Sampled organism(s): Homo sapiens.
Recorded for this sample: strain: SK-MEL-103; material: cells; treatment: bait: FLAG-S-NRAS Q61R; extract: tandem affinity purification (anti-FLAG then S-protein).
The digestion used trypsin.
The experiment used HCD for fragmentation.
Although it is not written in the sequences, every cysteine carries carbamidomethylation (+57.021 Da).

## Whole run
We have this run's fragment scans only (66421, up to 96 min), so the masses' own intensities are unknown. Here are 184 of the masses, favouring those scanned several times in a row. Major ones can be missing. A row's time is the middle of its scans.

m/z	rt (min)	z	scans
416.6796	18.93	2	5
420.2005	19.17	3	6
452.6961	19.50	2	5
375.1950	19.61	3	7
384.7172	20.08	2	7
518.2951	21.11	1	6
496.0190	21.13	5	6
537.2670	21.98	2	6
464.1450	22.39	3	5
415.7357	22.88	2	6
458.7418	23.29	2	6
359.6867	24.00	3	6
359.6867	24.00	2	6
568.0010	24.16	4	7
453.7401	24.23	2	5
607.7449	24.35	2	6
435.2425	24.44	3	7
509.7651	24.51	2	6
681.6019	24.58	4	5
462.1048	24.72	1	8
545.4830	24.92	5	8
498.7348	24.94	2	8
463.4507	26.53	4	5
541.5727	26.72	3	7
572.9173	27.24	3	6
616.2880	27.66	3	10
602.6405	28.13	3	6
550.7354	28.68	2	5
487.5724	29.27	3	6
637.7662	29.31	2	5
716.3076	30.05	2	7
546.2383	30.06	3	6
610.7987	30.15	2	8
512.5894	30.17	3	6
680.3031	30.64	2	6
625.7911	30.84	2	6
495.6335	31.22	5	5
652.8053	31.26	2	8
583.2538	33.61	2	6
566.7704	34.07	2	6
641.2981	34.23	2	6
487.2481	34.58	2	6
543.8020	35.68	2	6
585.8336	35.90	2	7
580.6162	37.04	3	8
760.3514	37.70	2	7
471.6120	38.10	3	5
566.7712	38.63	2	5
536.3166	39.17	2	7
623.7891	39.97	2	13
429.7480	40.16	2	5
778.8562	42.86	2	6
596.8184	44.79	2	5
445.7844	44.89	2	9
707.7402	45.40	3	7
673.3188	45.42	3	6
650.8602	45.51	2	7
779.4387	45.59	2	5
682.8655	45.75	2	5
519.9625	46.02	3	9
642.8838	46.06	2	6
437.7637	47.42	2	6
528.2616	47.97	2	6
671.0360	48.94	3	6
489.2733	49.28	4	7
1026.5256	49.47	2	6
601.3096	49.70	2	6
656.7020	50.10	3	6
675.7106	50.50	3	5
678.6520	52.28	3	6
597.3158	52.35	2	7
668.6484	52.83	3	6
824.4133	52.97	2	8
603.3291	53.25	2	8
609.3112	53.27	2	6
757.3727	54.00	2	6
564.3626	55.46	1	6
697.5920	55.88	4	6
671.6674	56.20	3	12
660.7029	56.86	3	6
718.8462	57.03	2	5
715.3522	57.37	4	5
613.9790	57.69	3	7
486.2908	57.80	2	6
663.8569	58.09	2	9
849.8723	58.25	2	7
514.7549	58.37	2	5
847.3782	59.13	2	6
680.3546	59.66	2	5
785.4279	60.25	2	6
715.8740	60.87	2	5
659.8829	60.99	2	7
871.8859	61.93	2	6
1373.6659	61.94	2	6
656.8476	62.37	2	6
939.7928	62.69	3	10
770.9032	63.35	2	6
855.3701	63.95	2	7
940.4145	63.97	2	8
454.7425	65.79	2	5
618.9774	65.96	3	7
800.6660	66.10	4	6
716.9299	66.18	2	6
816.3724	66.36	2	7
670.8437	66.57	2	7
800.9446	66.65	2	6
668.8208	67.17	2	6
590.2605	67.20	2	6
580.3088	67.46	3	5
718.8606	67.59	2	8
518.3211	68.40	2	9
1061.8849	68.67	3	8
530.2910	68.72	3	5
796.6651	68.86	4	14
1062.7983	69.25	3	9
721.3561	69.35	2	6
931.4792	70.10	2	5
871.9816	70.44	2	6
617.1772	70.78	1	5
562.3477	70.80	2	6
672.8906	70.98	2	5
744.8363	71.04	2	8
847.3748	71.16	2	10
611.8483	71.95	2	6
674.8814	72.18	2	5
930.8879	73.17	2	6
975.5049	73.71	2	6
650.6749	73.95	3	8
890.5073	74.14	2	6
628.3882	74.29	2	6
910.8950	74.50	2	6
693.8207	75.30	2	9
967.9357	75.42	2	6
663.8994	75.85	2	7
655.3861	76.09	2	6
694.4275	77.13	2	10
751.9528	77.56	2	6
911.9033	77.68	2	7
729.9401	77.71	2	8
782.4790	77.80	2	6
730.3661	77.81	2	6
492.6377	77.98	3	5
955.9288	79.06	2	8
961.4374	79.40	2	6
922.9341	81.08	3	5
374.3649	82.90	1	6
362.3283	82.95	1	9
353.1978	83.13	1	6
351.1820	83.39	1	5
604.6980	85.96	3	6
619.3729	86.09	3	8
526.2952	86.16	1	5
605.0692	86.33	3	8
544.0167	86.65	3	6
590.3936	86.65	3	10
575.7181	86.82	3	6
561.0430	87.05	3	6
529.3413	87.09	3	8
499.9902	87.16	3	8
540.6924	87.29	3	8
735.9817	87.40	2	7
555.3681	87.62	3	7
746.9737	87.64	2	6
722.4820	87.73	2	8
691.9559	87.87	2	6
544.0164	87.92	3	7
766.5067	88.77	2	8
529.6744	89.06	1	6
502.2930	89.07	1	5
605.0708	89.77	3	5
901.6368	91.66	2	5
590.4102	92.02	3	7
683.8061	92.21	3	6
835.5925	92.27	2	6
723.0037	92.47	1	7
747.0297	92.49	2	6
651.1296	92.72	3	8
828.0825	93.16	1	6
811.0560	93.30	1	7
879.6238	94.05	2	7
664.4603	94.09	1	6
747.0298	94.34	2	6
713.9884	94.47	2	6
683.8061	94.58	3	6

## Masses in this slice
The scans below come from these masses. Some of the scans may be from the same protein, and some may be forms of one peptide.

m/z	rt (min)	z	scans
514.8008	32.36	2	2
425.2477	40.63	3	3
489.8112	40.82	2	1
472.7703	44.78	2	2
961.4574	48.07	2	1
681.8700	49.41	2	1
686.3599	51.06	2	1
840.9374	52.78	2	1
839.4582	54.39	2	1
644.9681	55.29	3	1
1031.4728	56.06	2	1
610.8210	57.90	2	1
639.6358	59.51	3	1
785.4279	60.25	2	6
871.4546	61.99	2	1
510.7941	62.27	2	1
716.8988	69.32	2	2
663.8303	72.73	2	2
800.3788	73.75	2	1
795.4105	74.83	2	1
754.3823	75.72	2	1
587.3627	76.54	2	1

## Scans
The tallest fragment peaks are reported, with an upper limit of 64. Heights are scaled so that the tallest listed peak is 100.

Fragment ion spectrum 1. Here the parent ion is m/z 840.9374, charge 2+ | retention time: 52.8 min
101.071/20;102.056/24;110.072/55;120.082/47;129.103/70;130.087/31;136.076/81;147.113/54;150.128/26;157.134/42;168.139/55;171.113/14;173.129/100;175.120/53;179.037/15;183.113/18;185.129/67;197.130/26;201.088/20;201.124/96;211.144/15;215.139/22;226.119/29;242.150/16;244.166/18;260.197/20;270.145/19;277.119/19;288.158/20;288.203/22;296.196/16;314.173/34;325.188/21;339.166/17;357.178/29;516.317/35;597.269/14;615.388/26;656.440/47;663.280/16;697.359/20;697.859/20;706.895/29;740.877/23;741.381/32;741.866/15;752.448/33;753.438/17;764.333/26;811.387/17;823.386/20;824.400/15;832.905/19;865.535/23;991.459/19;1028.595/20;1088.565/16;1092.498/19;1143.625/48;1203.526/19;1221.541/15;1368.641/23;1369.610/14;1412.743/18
Fragment ions: 101.07 [Imm-Q], 110.07 [Imm-H], 129.10 [y1-H2O], 130.09 [y1-NH3], 136.08 [Imm-Y], 147.11 [y1], 173.13 [a2], 183.11 [b2-H2O], 201.12 [b2], 260.20 [y2], 270.15 [b3-H2O], 288.16 [b3], 357.18 [b4-H2O], 516.32 [y5], 615.39 [y6], 697.36 [y12++], 697.86 [y12++ M+1], 740.88 [y13++], 741.38 [y13++ M+1], 752.45 [y7], 865.54 [y8], 1028.60 [y9], 1143.63 [y10]
Proposed peptide: SLSSYN(+0.98)YIHVGAQLK - firm
Protein: Unconventional myosin-Id (MYO1D, O94832)

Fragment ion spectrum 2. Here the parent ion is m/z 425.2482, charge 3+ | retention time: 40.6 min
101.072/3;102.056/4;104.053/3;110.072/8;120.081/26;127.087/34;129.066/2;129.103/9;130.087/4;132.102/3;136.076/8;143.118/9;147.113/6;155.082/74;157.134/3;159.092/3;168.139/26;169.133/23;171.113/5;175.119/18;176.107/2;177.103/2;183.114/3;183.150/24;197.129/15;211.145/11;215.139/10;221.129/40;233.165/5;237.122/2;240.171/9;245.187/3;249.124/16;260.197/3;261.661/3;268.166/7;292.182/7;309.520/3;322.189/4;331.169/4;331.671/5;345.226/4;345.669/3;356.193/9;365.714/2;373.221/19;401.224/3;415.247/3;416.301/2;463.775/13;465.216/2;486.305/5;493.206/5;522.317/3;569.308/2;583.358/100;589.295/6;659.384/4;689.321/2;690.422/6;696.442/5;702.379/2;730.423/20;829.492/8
Fragment ions: 102.06 [Imm-E], 120.08 [Imm-F], 175.12 [y1], 221.13 [a2], 249.12 [b2], 268.17 [int. PVA], 309.52 [y8+++], 365.71 [y6++], 415.25 [y7++], 416.30 [y3], 463.78 [y8++], 659.38 [y5], 730.42 [y6], 829.49 [y7]
Proposed peptide: TFVPVANELKR - firm
Protein: Unconventional myosin-Id (MYO1D, O94832)

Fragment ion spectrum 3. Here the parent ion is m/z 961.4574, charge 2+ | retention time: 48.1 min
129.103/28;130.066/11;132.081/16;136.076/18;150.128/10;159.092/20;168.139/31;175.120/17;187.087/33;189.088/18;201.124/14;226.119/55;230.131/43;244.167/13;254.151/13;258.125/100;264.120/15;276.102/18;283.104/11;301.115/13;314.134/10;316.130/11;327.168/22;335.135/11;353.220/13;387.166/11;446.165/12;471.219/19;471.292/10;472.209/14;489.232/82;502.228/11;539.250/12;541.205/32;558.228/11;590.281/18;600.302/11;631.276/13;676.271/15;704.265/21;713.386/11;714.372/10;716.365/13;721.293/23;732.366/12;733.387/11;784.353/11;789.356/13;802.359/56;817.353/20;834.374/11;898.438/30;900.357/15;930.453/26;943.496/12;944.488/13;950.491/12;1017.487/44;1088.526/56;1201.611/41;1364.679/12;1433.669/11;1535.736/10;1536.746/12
Fragment ions: 136.08 [Imm-Y], 159.09 [Imm-W], 189.09 [int. TS], 226.12 [int. PQ], 230.13 [a2], 258.13 [b2], 264.12 [y3], 283.10 [int. EGN-H2O], 301.12 [int. EGN], 314.13 [int. PDT], 316.13 [int. WE], 327.17 [int. TPQ], 335.14 [int. GNY], 387.17 [b3], 471.22 [y5-H2O], 472.21 [y5-NH3], 489.23 [y5], 539.25 [int. PDTPQ], 541.21 [b5-NH3], 558.23 [b5], 590.28 [y6], 600.30 [b11-H2O++], 704.27 [b6-NH3], 721.29 [b6], 784.35 [y8-H2O], 802.36 [y8], 817.35 [b7-NH3], 834.37 [b7], 930.45 [y9], 1017.49 [y10], 1088.53 [y11], 1201.61 [y12], 1364.68 [y13], 1433.67 [b13], 1535.74 [y15], 1536.75 [y15 M+1]
Proposed peptide: AWEGNYLASKPDTPQTSG - firm
Protein: Unconventional myosin-Id (MYO1D, O94832)

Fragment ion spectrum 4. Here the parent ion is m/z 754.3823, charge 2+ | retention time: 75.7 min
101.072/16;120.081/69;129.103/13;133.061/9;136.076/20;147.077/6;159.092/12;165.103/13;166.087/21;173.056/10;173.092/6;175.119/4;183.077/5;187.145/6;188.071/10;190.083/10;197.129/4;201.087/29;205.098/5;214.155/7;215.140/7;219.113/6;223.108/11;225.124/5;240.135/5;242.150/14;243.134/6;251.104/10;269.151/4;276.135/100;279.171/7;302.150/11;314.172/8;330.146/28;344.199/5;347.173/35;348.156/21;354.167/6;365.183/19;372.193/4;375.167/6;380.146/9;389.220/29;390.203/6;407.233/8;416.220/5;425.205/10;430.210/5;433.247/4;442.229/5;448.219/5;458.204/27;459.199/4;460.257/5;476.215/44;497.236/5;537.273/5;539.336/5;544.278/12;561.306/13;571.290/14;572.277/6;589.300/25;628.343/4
Fragment ions: 120.08 [Imm-F], 173.09 [a2], 175.12 [y1], 183.08 [b2-H2O], 201.09 [b2], 242.15 [int. AIG], 276.14 [int. GFA], 314.17 [b3], 330.15 [y3-NH3], 347.17 [y3], 389.22 [int. AIGF], 561.31 [a6], 571.29 [b6-H2O], 589.30 [b6]
Proposed peptide: EAIGFATTVDRDGR - good
Protein: E3 ubiquitin-protein ligase UBR2 (UBR2, Q8IWV8)

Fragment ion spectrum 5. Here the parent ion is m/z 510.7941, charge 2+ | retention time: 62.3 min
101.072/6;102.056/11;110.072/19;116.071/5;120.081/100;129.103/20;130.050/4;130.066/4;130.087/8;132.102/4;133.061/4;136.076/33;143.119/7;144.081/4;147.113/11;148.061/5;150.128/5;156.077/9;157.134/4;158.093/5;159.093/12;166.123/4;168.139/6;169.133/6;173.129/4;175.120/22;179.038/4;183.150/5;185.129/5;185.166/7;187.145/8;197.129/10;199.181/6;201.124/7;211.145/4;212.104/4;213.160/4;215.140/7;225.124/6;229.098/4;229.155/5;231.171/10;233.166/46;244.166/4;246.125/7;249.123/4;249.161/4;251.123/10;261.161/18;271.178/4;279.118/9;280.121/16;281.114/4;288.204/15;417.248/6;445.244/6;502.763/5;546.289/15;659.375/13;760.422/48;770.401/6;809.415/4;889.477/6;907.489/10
Fragment ions: 102.06 [Imm-E], 120.08 [Imm-F], 158.09 [y1-NH3], 175.12 [y1], 187.15 [int. TL-CO], 197.13 [int. TL-H2O], 215.14 [int. TL], 233.17 [a2], 249.12 [int. FT], 261.16 [b2], 271.18 [y2-NH3], 288.20 [y2], 417.25 [y3], 445.24 [y7-H2O++], 546.29 [y4], 659.38 [y5], 760.42 [y6], 889.48 [y7-H2O], 907.49 [y7]
Proposed peptide: LFTLEELR - firm
Protein: Unconventional myosin-Id (MYO1D, O94832)

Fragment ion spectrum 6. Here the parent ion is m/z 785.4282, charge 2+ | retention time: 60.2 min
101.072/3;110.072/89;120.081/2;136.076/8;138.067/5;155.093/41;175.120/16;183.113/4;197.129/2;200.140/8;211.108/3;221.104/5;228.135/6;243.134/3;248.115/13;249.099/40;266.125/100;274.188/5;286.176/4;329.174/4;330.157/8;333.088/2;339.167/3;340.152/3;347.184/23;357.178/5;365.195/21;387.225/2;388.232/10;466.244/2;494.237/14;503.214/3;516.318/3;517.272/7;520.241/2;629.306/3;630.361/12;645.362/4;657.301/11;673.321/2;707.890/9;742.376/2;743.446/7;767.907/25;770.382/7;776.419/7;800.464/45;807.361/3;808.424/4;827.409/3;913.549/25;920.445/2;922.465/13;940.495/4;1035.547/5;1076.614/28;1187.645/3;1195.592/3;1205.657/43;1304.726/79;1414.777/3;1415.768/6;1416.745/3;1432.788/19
Fragment ions: 101.07 [Imm-Q], 110.07 [Imm-H], 136.08 [Imm-Y], 175.12 [y1], 200.14 [int. QV-CO], 228.14 [int. QV], 243.13 [int. LE], 248.12 [b2-H2O], 249.10 [b2-NH3], 266.13 [b2], 274.19 [y2], 339.17 [int. QVE-H2O], 347.18 [b3-H2O], 357.18 [int. QVE], 365.20 [b3], 388.23 [y3], 466.24 [a4], 494.24 [b4], 517.27 [y4], 520.24 [int. QVEY], 629.31 [a5], 630.36 [y5], 657.30 [b5], 707.89 [y12-H2O++], 743.45 [y6], 770.38 [b6], 776.42 [prec-H2O++], 800.46 [y7], 827.41 [b7], 913.55 [y8], 940.50 [b8], 1076.61 [y9], 1187.65 [y10-H2O], 1205.66 [y10], 1304.73 [y11], 1414.78 [y12-H2O], 1415.77 [y12-NH3], 1432.79 [y12]
Proposed peptide: HQVEYLGLLENVR - firm
Protein: Unconventional myosin-Id (MYO1D, O94832)

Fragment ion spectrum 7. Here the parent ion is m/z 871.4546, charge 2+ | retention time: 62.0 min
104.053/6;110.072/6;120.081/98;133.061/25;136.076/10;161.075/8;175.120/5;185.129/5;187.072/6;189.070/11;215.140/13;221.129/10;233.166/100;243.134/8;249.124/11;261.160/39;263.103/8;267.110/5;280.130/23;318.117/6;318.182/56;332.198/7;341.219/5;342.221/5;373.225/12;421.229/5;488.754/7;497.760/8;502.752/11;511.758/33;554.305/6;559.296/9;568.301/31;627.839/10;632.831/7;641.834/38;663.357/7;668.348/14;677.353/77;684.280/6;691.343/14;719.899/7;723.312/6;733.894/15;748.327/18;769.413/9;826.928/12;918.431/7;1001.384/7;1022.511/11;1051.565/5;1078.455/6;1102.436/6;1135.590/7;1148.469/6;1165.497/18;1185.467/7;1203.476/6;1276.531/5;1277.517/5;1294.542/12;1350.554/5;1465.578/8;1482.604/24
Fragment ions: 110.07 [Imm-H], 120.08 [Imm-F], 136.08 [Imm-Y], 185.13 [int. AI], 187.07 [y2-H2O], 215.14 [a2], 233.17 [int. LF-CO], 243.13 [b2], 261.16 [int. LF], 332.20 [int. LFA], 502.75 [b8-H2O++], 511.76 [b8++], 559.30 [b9-H2O++], 568.30 [b9++], 632.83 [b10-H2O++], 641.83 [b10++], 668.35 [b11-H2O++], 677.35 [b11++], 691.34 [b5], 733.89 [b12++], 769.41 [b13++], 826.93 [b14++], 1022.51 [b8], 1051.57 [y10], 1135.59 [b9]
Proposed peptide: ELYERPPHLFAIADA - firm
Protein: Unconventional myosin-Id (MYO1D, O94832)

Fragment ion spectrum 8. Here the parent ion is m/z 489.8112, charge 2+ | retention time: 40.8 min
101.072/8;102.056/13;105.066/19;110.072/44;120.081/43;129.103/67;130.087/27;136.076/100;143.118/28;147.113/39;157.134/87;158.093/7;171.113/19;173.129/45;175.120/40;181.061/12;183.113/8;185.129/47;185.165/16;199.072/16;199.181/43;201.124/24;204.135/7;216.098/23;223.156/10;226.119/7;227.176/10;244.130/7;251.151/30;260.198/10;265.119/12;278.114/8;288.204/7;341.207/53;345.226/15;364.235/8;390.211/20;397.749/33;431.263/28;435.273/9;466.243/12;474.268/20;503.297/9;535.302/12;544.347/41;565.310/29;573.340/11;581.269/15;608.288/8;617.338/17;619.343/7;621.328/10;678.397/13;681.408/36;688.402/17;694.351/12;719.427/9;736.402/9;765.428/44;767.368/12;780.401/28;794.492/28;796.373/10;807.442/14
Fragment ions: 110.07 [Imm-H], 129.10 [y1-H2O], 130.09 [y1-NH3], 147.11 [y1], 157.13 [a2], 185.13 [b2], 260.20 [y2], 341.21 [y6++], 364.24 [int. ILH], 397.75 [y7++], 431.26 [y4], 435.27 [b4], 544.35 [y5], 681.41 [y6], 719.43 [b7], 794.49 [y7]
Proposed peptide: AILHLGNLK - firm
Protein: Unconventional myosin-Id (MYO1D, O94832)

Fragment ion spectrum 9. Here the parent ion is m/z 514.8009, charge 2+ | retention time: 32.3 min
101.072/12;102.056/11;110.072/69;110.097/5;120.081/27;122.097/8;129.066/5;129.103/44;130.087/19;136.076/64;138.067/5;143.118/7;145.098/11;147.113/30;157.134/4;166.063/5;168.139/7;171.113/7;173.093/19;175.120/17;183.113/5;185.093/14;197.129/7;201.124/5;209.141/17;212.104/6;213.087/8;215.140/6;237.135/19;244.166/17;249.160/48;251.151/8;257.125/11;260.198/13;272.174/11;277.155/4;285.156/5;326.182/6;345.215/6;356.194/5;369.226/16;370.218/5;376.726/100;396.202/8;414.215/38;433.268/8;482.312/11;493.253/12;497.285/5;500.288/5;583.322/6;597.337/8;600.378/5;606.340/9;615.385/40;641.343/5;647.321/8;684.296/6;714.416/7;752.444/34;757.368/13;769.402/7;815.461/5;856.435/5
Relative to scan 1, this peptide measures about 652.27 Da lighter. Recurring here: scan 1's y1, y2, y6 and y7.
Fragment ions: 101.07 [Imm-Q], 110.07 [Imm-H], 129.07 [int. GA], 129.10 [y1-H2O], 130.09 [y1-NH3], 136.08 [Imm-Y], 147.11 [y1], 209.14 [int. HV-CO], 237.14 [int. HV], 249.16 [a2], 251.15 [int. IH], 257.13 [int. GAQ], 260.20 [y2], 277.16 [b2], 356.19 [int. VGAQ], 376.73 [y7++], 396.20 [b3-H2O], 414.22 [b3], 433.27 [y8++], 615.39 [y6], 641.34 [b6], 752.44 [y7], 769.40 [b7]
Proposed peptide: YIHVGAQLK - firm
Protein: Unconventional myosin-Id (MYO1D, O94832)

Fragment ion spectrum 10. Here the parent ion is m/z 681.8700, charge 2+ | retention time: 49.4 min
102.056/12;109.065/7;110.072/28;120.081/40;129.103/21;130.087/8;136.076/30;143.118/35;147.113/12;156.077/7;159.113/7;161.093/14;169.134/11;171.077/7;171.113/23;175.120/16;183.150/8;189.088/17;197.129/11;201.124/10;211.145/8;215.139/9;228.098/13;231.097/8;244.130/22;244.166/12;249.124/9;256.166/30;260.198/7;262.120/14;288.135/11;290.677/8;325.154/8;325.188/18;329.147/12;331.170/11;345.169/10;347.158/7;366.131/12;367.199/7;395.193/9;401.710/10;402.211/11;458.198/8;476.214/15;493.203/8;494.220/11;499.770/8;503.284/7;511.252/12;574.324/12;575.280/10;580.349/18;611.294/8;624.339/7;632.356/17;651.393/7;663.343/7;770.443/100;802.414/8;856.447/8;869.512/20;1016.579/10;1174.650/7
Fragment ions: 102.06 [Imm-E], 120.08 [Imm-F], 129.10 [y1-H2O], 130.09 [y1-NH3], 147.11 [y1], 161.09 [a2], 171.08 [b2-H2O], 189.09 [b2], 228.10 [b3-H2O], 260.20 [y2], 329.15 [b4-H2O], 347.16 [b4], 476.21 [b5-H2O], 503.28 [y4], 511.25 [int. PVANE], 574.32 [y5], 575.28 [b6-H2O], 624.34 [int. PVANEL], 770.44 [y7], 869.51 [y8], 1016.58 [y9], 1174.65 [y11]
Proposed peptide: TSGTFVPVANELK - firm
Protein: Unconventional myosin-Id (MYO1D, O94832)

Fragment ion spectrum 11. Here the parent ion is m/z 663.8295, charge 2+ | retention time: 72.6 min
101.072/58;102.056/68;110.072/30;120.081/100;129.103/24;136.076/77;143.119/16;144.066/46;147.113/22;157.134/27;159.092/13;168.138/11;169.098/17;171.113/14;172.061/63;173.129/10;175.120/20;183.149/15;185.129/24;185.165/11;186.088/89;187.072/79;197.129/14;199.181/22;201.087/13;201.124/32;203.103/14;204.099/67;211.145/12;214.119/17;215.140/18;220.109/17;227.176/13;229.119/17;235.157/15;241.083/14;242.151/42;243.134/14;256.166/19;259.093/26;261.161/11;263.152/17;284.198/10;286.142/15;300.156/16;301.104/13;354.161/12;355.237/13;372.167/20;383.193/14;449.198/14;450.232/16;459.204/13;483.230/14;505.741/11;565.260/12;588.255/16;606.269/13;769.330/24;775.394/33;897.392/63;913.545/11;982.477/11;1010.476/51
Fragment ions: 101.07 [Imm-Q], 110.07 [Imm-H], 120.08 [Imm-F], 136.08 [Imm-Y], 186.09 [y2-H2O], 187.07 [y2-NH3], 204.10 [y2], 300.16 [y3-NH3], 354.16 [b3-H2O], 355.24 [int. QLL], 372.17 [b3], 449.20 [b7++], 459.20 [b4], 505.74 [b8++], 588.26 [b5-H2O], 606.27 [b5], 769.33 [b6], 897.39 [b7], 982.48 [a8], 1010.48 [b8]
Proposed peptide: SFHSFYQLLQG - firm
Protein: Unconventional myosin-Id (MYO1D, O94832)

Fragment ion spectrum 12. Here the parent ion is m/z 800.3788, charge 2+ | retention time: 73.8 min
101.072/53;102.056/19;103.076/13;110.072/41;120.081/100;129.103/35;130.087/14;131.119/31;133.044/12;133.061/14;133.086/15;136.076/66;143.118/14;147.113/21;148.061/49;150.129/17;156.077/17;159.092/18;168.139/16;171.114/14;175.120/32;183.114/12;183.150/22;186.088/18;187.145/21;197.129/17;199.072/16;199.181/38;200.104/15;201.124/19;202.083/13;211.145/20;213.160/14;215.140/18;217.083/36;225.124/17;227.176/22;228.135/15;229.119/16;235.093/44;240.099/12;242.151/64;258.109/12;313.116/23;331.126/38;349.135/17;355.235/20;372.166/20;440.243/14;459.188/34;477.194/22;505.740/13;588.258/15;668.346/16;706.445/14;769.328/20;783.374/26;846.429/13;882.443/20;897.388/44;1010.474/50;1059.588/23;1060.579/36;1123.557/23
Compared with scan 11, this peptide measures about 273.10 Da heavier. Recurring here: scan 11's b3, b6, b7, b8 and b8++. Moved by the same mass: that scan's y2 to 477.19 (y5 here).
Fragment ions: 101.07 [Imm-Q], 102.06 [Imm-E], 110.07 [Imm-H], 120.08 [Imm-F], 136.08 [Imm-Y], 148.06 [y1], 202.08 [int. GGS], 217.08 [y2-H2O], 235.09 [y2], 331.13 [y4-H2O], 349.14 [y4], 355.24 [int. QLL], 372.17 [b3], 459.19 [y5-H2O], 477.19 [y5], 505.74 [b8++], 588.26 [b5-H2O], 769.33 [b6], 897.39 [b7], 1010.47 [b8], 1123.56 [b9]
Proposed peptide: SFHSFYQLLQGGSE - firm
Protein: Unconventional myosin-Id (MYO1D, O94832)

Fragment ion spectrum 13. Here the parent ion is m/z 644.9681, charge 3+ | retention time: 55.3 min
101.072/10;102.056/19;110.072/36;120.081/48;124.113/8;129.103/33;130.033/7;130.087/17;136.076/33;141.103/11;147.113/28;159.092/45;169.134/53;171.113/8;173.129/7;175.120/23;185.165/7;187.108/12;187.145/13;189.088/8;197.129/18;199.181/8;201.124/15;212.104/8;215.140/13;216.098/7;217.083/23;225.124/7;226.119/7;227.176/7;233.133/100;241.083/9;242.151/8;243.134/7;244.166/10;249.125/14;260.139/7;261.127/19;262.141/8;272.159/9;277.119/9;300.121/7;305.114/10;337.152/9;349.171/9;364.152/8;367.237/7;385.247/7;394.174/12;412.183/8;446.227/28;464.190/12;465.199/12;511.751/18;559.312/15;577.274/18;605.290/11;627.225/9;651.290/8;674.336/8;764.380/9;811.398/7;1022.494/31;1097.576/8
Fragment ions: 102.06 [Imm-E], 110.07 [Imm-H], 120.08 [Imm-F], 129.10 [y1-H2O], 130.09 [y1-NH3], 147.11 [y1], 159.09 [Imm-W], 173.13 [int. IS-CO], 189.09 [int. SE-CO], 197.13 [b2-CH4SO], 201.12 [int. IS], 212.10 [int. PN], 217.08 [int. SE], 233.13 [a2], 249.13 [int. FT], 261.13 [b2], 262.14 [y2], 277.12 [int. EF], 300.12 [int. PSD], 349.17 [y3], 364.15 [int. SEF], 446.23 [y4], 464.19 [int. PNHD], 465.20 [int. SEFT], 511.75 [y9++], 559.31 [y5], 577.27 [int. PNHDL], 674.34 [y6], 811.40 [y7], 1022.49 [y9]
Proposed peptide: M(+15.99)ISEFTWPNHDLPSDK - firm
Protein: Unconventional myosin-Id (MYO1D, O94832)

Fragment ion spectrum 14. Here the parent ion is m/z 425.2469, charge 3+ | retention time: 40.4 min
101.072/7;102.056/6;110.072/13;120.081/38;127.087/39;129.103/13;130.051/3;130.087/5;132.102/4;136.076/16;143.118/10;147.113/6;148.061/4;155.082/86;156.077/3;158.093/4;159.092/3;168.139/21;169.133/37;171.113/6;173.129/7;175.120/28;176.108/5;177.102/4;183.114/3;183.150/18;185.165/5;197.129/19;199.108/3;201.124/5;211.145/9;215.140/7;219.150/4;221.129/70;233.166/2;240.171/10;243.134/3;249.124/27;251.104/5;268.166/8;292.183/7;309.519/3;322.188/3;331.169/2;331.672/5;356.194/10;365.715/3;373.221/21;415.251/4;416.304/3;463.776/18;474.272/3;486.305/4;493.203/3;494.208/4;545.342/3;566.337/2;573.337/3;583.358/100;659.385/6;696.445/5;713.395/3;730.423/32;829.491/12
The same precursor as scan 2 and at about the same time. Shared peaks include that scan's y3, y5, y6, y6++, y7, y7++, y8++ and y8+++.
Fragment ions: 102.06 [Imm-E], 120.08 [Imm-F], 158.09 [y1-NH3], 175.12 [y1], 221.13 [a2], 249.12 [b2], 268.17 [int. PVA], 309.52 [y8+++], 365.72 [y6++], 415.25 [y7++], 416.30 [y3], 463.78 [y8++], 545.34 [y4], 659.39 [y5], 713.40 [y6-NH3], 730.42 [y6], 829.49 [y7]
Proposed peptide: TFVPVANELKR - good
Protein: Unconventional myosin-Id (MYO1D, O94832)

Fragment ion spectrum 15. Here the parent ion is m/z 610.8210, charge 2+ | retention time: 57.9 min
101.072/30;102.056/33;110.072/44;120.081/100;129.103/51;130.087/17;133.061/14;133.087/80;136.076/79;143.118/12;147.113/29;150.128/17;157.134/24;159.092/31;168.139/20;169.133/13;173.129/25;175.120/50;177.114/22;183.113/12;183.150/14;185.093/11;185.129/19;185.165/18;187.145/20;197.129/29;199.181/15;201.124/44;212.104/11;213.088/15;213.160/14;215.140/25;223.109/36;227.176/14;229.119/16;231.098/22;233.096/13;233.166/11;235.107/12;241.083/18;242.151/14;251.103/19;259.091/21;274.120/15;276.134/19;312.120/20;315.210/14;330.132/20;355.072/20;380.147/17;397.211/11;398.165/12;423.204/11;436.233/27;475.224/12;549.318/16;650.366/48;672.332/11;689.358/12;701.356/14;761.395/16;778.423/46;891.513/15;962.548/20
Fragment ions: 101.07 [Imm-Q], 102.06 [a1], 120.08 [Imm-F], 175.12 [y1], 231.10 [a2], 241.08 [b2-H2O], 259.09 [b2], 312.12 [b3-H2O], 330.13 [b3], 436.23 [y3], 549.32 [y4], 650.37 [y5], 761.40 [y6-NH3], 778.42 [y6], 891.51 [y7], 962.55 [y8]
Proposed peptide: EEALQTIFNR - firm
Protein: Unconventional myosin-Id (MYO1D, O94832)

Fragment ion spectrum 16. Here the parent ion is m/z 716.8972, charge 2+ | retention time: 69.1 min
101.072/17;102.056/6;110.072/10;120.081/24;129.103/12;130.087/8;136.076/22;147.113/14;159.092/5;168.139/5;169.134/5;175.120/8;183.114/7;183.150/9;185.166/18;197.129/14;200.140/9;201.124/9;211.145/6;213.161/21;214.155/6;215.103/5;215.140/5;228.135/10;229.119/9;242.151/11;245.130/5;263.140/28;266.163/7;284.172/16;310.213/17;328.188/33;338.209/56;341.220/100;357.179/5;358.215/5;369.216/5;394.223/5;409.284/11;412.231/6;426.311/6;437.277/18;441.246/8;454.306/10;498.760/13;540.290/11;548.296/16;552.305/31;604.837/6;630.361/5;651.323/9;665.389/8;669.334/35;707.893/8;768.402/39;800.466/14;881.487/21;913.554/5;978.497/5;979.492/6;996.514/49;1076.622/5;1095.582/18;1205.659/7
Relative to scan 6, the neutral mass is about 137.06 Da lighter. The peaks in common include scan 6's y1, y5, y7, y8, y9 and y10. Moved by the same mass: that scan's b3 to 228.14 (b2 here), b4 to 357.18 (b3 here).
Fragment ions: 101.07 [a1], 102.06 [Imm-E], 136.08 [Imm-Y], 175.12 [y1], 200.14 [a2], 228.14 [b2], 357.18 [b3], 630.36 [y5], 707.89 [prec-H2O++], 800.47 [y7], 913.55 [y8], 1076.62 [y9], 1205.66 [y10]
Proposed peptide: QVEYLGLLENVR - fair
Protein: Unconventional myosin-Id (MYO1D, O94832), if the peptide is right

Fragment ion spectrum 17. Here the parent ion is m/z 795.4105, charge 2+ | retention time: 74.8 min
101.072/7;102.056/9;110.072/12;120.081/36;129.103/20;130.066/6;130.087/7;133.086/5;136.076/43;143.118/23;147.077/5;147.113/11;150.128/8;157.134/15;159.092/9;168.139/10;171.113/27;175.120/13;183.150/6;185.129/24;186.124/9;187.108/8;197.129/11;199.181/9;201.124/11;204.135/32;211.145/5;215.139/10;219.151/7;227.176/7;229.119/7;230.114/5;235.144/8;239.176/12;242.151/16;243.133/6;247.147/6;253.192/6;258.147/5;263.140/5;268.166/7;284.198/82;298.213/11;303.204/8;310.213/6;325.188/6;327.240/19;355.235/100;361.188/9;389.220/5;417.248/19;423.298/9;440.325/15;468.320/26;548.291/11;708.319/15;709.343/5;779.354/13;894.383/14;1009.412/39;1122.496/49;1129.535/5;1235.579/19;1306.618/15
Fragment ions: 129.10 [y1-H2O], 130.09 [y1-NH3], 143.12 [a2], 147.11 [y1], 157.13 [int. IA-CO], 171.11 [b2], 185.13 [int. IA], 186.12 [y2-H2O], 187.11 [y2-NH3], 199.18 [int. II-CO], 201.12 [int. LD-CO], 204.14 [y2], 227.18 [int. II], 229.12 [int. LD], 284.20 [b3], 298.21 [int. IIA], 303.20 [y3], 327.24 [a4], 355.24 [b4], 417.25 [y4], 440.33 [a5], 468.32 [b5], 548.29 [y5], 708.32 [y6], 779.35 [y7], 894.38 [y8], 1009.41 [y9], 1122.50 [y10], 1235.58 [y11], 1306.62 [y12]
Proposed peptide: GIIAILDDACMNVGK - firm
Protein: Unconventional myosin-Id (MYO1D, O94832)

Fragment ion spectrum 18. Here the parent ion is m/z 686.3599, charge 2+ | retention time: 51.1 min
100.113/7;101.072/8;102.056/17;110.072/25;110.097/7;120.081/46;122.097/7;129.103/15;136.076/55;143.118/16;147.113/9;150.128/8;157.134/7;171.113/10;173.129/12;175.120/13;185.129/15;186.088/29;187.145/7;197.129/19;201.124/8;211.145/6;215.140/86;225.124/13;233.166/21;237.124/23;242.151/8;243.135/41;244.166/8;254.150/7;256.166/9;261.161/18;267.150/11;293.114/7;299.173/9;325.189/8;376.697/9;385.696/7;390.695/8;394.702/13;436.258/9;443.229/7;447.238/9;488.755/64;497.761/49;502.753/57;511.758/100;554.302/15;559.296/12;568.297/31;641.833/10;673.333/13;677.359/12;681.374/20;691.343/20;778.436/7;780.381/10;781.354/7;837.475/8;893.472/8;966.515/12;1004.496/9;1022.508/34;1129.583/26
Relative to scan 7, this peptide measures about 370.19 Da lighter. The peaks in common include that scan's b2, b5, b8, b8++, b9++ and b10++. Shifted by that mass: scan 7's y10 to 681.37 (y6 here).
Fragment ions: 102.06 [a1], 110.07 [Imm-H], 120.08 [Imm-F], 136.08 [Imm-Y], 215.14 [a2], 225.12 [b2-H2O], 233.17 [int. LF-CO], 237.12 [y2], 243.14 [b2], 261.16 [int. LF], 293.11 [int. YE], 385.70 [b6-H2O++], 394.70 [b6++], 443.23 [b7++], 502.75 [b8-H2O++], 511.76 [b8++], 559.30 [b9-H2O++], 568.30 [b9++], 641.83 [b10++], 673.33 [b5-H2O], 677.36 [prec-H2O++], 681.37 [y6], 691.34 [b5], 837.48 [y7], 966.52 [y8], 1004.50 [b8-H2O], 1022.51 [b8], 1129.58 [y9]
Proposed peptide: ELYERPPHLFA - firm
Protein: Unconventional myosin-Id (MYO1D, O94832)

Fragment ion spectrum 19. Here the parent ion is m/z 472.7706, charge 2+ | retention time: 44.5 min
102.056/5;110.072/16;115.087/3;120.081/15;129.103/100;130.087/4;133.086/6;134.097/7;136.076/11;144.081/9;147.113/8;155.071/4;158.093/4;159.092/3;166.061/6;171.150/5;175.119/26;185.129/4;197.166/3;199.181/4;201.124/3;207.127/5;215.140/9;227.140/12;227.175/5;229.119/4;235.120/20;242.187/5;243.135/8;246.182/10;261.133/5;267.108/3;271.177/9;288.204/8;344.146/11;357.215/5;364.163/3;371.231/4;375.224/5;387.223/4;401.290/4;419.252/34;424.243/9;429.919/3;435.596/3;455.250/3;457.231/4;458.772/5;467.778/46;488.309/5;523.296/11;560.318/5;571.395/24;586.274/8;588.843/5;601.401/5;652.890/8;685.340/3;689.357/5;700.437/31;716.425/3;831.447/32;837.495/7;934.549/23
Fragment ions: 102.06 [Imm-E], 129.10 [y1-H2O], 130.09 [y1-NH3], 147.11 [y1], 201.12 [a2], 229.12 [b2], 246.18 [y2], 344.15 [b3], 357.22 [y3-H2O], 375.22 [y3], 457.23 [b4], 488.31 [y4], 716.43 [y6], 831.45 [y7]
Proposed peptide: IN(+0.98)DIIEVK - good
Protein: Unconventional myosin-Id (MYO1D, O94832)

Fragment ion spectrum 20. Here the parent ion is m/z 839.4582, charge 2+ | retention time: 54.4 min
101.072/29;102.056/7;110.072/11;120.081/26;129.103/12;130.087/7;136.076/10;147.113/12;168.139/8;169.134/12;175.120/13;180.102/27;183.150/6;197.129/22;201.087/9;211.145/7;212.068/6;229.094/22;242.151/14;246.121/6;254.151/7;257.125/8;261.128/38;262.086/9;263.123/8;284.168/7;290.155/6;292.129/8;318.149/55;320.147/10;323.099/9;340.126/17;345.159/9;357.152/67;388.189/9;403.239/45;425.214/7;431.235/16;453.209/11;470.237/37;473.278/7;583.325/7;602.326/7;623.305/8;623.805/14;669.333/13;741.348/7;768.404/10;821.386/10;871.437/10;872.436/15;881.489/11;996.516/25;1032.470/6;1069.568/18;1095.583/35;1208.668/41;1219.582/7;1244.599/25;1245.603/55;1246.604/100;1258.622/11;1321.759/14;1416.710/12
Fragment ions: 101.07 [Imm-Q], 102.06 [Imm-E], 110.07 [Imm-H], 129.10 [y1-H2O], 130.09 [y1-NH3], 147.11 [y1], 212.07 [b2-NH3], 229.09 [b2], 340.13 [b3-NH3], 357.15 [b3], 453.21 [b4-NH3], 470.24 [b4], 583.33 [b5], 669.33 [y5], 768.40 [y6], 881.49 [y7], 996.52 [y8], 1095.58 [y9], 1208.67 [y10], 1321.76 [y11]
Proposed peptide: NNQIIVDLVEQQHK - firm
Protein: Unconventional myosin-Id (MYO1D, O94832)

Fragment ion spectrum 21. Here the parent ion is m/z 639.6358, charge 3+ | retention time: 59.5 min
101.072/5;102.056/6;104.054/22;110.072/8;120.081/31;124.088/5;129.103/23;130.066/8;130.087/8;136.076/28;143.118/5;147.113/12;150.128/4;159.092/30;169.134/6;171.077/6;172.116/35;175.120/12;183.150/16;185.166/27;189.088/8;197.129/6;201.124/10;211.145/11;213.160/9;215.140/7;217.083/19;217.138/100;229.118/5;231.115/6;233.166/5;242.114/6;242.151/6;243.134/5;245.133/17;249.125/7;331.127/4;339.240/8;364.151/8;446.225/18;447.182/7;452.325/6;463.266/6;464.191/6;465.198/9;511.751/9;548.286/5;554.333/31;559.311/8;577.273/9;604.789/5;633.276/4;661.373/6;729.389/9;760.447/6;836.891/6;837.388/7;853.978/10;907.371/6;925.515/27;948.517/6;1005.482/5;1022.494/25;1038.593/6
Relative to scan 13, this peptide measures about 16.00 Da lighter. Recurring here: that scan's y1, y4, y5, y9 and y9++. Moved by the same mass: scan 13's b2 to 245.13.
Fragment ions: 102.06 [Imm-E], 104.05 [Imm-M], 110.07 [Imm-H], 120.08 [Imm-F], 129.10 [y1-H2O], 130.09 [y1-NH3], 147.11 [y1], 159.09 [Imm-W], 217.14 [a2], 245.13 [b2], 364.15 [int. SEF], 446.23 [y4], 464.19 [int. PNHD], 465.20 [int. SEFT], 511.75 [y9++], 559.31 [y5], 577.27 [int. PNHDL], 604.79 [y10++], 836.89 [y14++], 837.39 [y14++ M+1], 1022.49 [y9]
Proposed peptide: MISEFTWPNHDLPSDK - good
Protein: Unconventional myosin-Id (MYO1D, O94832)

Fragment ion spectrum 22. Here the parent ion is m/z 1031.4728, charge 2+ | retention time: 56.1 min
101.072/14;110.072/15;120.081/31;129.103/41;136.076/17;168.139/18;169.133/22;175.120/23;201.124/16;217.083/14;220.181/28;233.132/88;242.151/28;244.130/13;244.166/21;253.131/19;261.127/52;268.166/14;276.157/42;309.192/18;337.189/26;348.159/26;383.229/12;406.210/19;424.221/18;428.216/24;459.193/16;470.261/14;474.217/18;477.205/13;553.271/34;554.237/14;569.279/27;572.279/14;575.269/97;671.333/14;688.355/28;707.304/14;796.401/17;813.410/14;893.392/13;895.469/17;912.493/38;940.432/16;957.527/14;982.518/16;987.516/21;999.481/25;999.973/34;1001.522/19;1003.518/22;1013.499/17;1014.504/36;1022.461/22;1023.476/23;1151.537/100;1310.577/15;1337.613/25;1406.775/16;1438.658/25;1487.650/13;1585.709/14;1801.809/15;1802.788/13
Against scan 13, this peptide measures about 129.05 Da heavier. Shared peaks include scan 13's b2. Moved by the same mass: scan 13's y1 to 276.16 (y2 here), y4 to 575.27 (y5 here), y5 to 688.36 (y6 here), y7 to 940.43 (y8 here), y9 to 1151.54 (y10 here).
Fragment ions: 110.07 [Imm-H], 120.08 [Imm-F], 201.12 [int. IS], 217.08 [int. SE], 233.13 [a2], 244.13 [int. DK], 261.13 [b2], 276.16 [y2], 348.16 [b3], 428.22 [int. PSDK], 459.19 [b4-H2O], 477.21 [b4], 575.27 [y5], 671.33 [y6-NH3], 688.36 [y6], 707.30 [b6-H2O], 893.39 [b7-H2O], 940.43 [y8], 1022.46 [prec-H2O++], 1151.54 [y10], 1310.58 [b11-CH4SO], 1337.61 [y11], 1438.66 [y12], 1487.65 [b12], 1585.71 [y13], 1801.81 [y15]
Proposed peptide: M(+15.99)ISEFTWPNHDLPSDKE - firm
Protein: Unconventional myosin-Id (MYO1D, O94832)

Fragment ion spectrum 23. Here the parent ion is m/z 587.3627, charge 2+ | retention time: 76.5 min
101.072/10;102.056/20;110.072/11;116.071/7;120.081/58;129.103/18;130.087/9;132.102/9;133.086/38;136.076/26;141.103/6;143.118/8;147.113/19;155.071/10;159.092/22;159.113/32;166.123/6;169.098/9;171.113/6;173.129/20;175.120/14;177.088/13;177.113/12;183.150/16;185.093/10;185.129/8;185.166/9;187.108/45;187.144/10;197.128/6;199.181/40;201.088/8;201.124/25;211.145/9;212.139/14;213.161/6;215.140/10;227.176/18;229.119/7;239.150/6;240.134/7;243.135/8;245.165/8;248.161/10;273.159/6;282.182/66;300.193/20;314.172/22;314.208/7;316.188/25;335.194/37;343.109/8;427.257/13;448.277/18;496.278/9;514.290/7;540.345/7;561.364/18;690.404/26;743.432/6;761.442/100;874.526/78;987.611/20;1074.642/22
Fragment ions: 102.06 [Imm-E], 129.10 [y1-H2O], 130.09 [y1-NH3], 147.11 [y1], 159.11 [a2], 169.10 [b2-H2O], 173.13 [int. SI-CO], 185.13 [int. IA], 187.11 [b2], 199.18 [int. II-CO], 201.09 [int. AE], 201.12 [int. SI], 215.14 [int. EL-CO], 227.18 [int. II], 243.14 [int. EL], 248.16 [y2], 282.18 [b3-H2O], 300.19 [b3], 314.17 [int. IAE], 314.21 [int. SII], 335.19 [y3], 427.26 [int. IIAE], 448.28 [y4], 561.36 [y5], 690.40 [y6], 743.43 [y7-H2O], 761.44 [y7], 874.53 [y8], 987.61 [y9], 1074.64 [y10]
Proposed peptide: VSIIAELLSTK - firm
Protein: Unconventional myosin-Id (MYO1D, O94832)

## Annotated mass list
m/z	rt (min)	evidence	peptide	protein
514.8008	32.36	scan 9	YIHVGAQLK	MYO1D
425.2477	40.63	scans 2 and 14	TFVPVANELKR	MYO1D
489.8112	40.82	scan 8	AILHLGNLK	MYO1D
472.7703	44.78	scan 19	IN(+0.98)DIIEVK	MYO1D
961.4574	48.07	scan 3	AWEGNYLASKPDTPQTSG	MYO1D
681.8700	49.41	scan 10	TSGTFVPVANELK	MYO1D
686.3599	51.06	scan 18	ELYERPPHLFA	MYO1D
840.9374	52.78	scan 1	SLSSYN(+0.98)YIHVGAQLK	MYO1D
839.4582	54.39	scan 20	NNQIIVDLVEQQHK	MYO1D
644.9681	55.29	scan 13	M(+15.99)ISEFTWPNHDLPSDK	MYO1D
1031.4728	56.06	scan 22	M(+15.99)ISEFTWPNHDLPSDKE	MYO1D
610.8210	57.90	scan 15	EEALQTIFNR	MYO1D
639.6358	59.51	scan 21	MISEFTWPNHDLPSDK	MYO1D
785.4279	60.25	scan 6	HQVEYLGLLENVR	MYO1D
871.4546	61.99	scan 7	ELYERPPHLFAIADA	MYO1D
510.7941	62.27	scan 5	LFTLEELR	MYO1D
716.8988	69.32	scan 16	QVEYLGLLENVR (uncertain)	MYO1D, if the peptide is right
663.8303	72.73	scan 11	SFHSFYQLLQG	MYO1D
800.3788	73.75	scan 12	SFHSFYQLLQGGSE	MYO1D
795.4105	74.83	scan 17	GIIAILDDACMNVGK	MYO1D
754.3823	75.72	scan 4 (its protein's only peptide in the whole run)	EAIGFATTVDRDGR	UBR2 (rests on one peptide)
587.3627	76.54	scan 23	VSIIAELLSTK	MYO1D

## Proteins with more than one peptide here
- Scans 1, 2, 3, 5, 6, 7, 8, 9, 10, 11, 12, 13, 14, 15, 17, 18, 19, 20, 21, 22 and 23: 19 peptides of Unconventional myosin-Id (MYO1D, O94832). These scans cover residues 70-84, 200-213, 224-238, 273-281, 297-307, 359-366, 437-465, 608-620, 641-657, 687-694, 773-782 and 822-850 of its 1006 residues. Scan 16 may belong here too.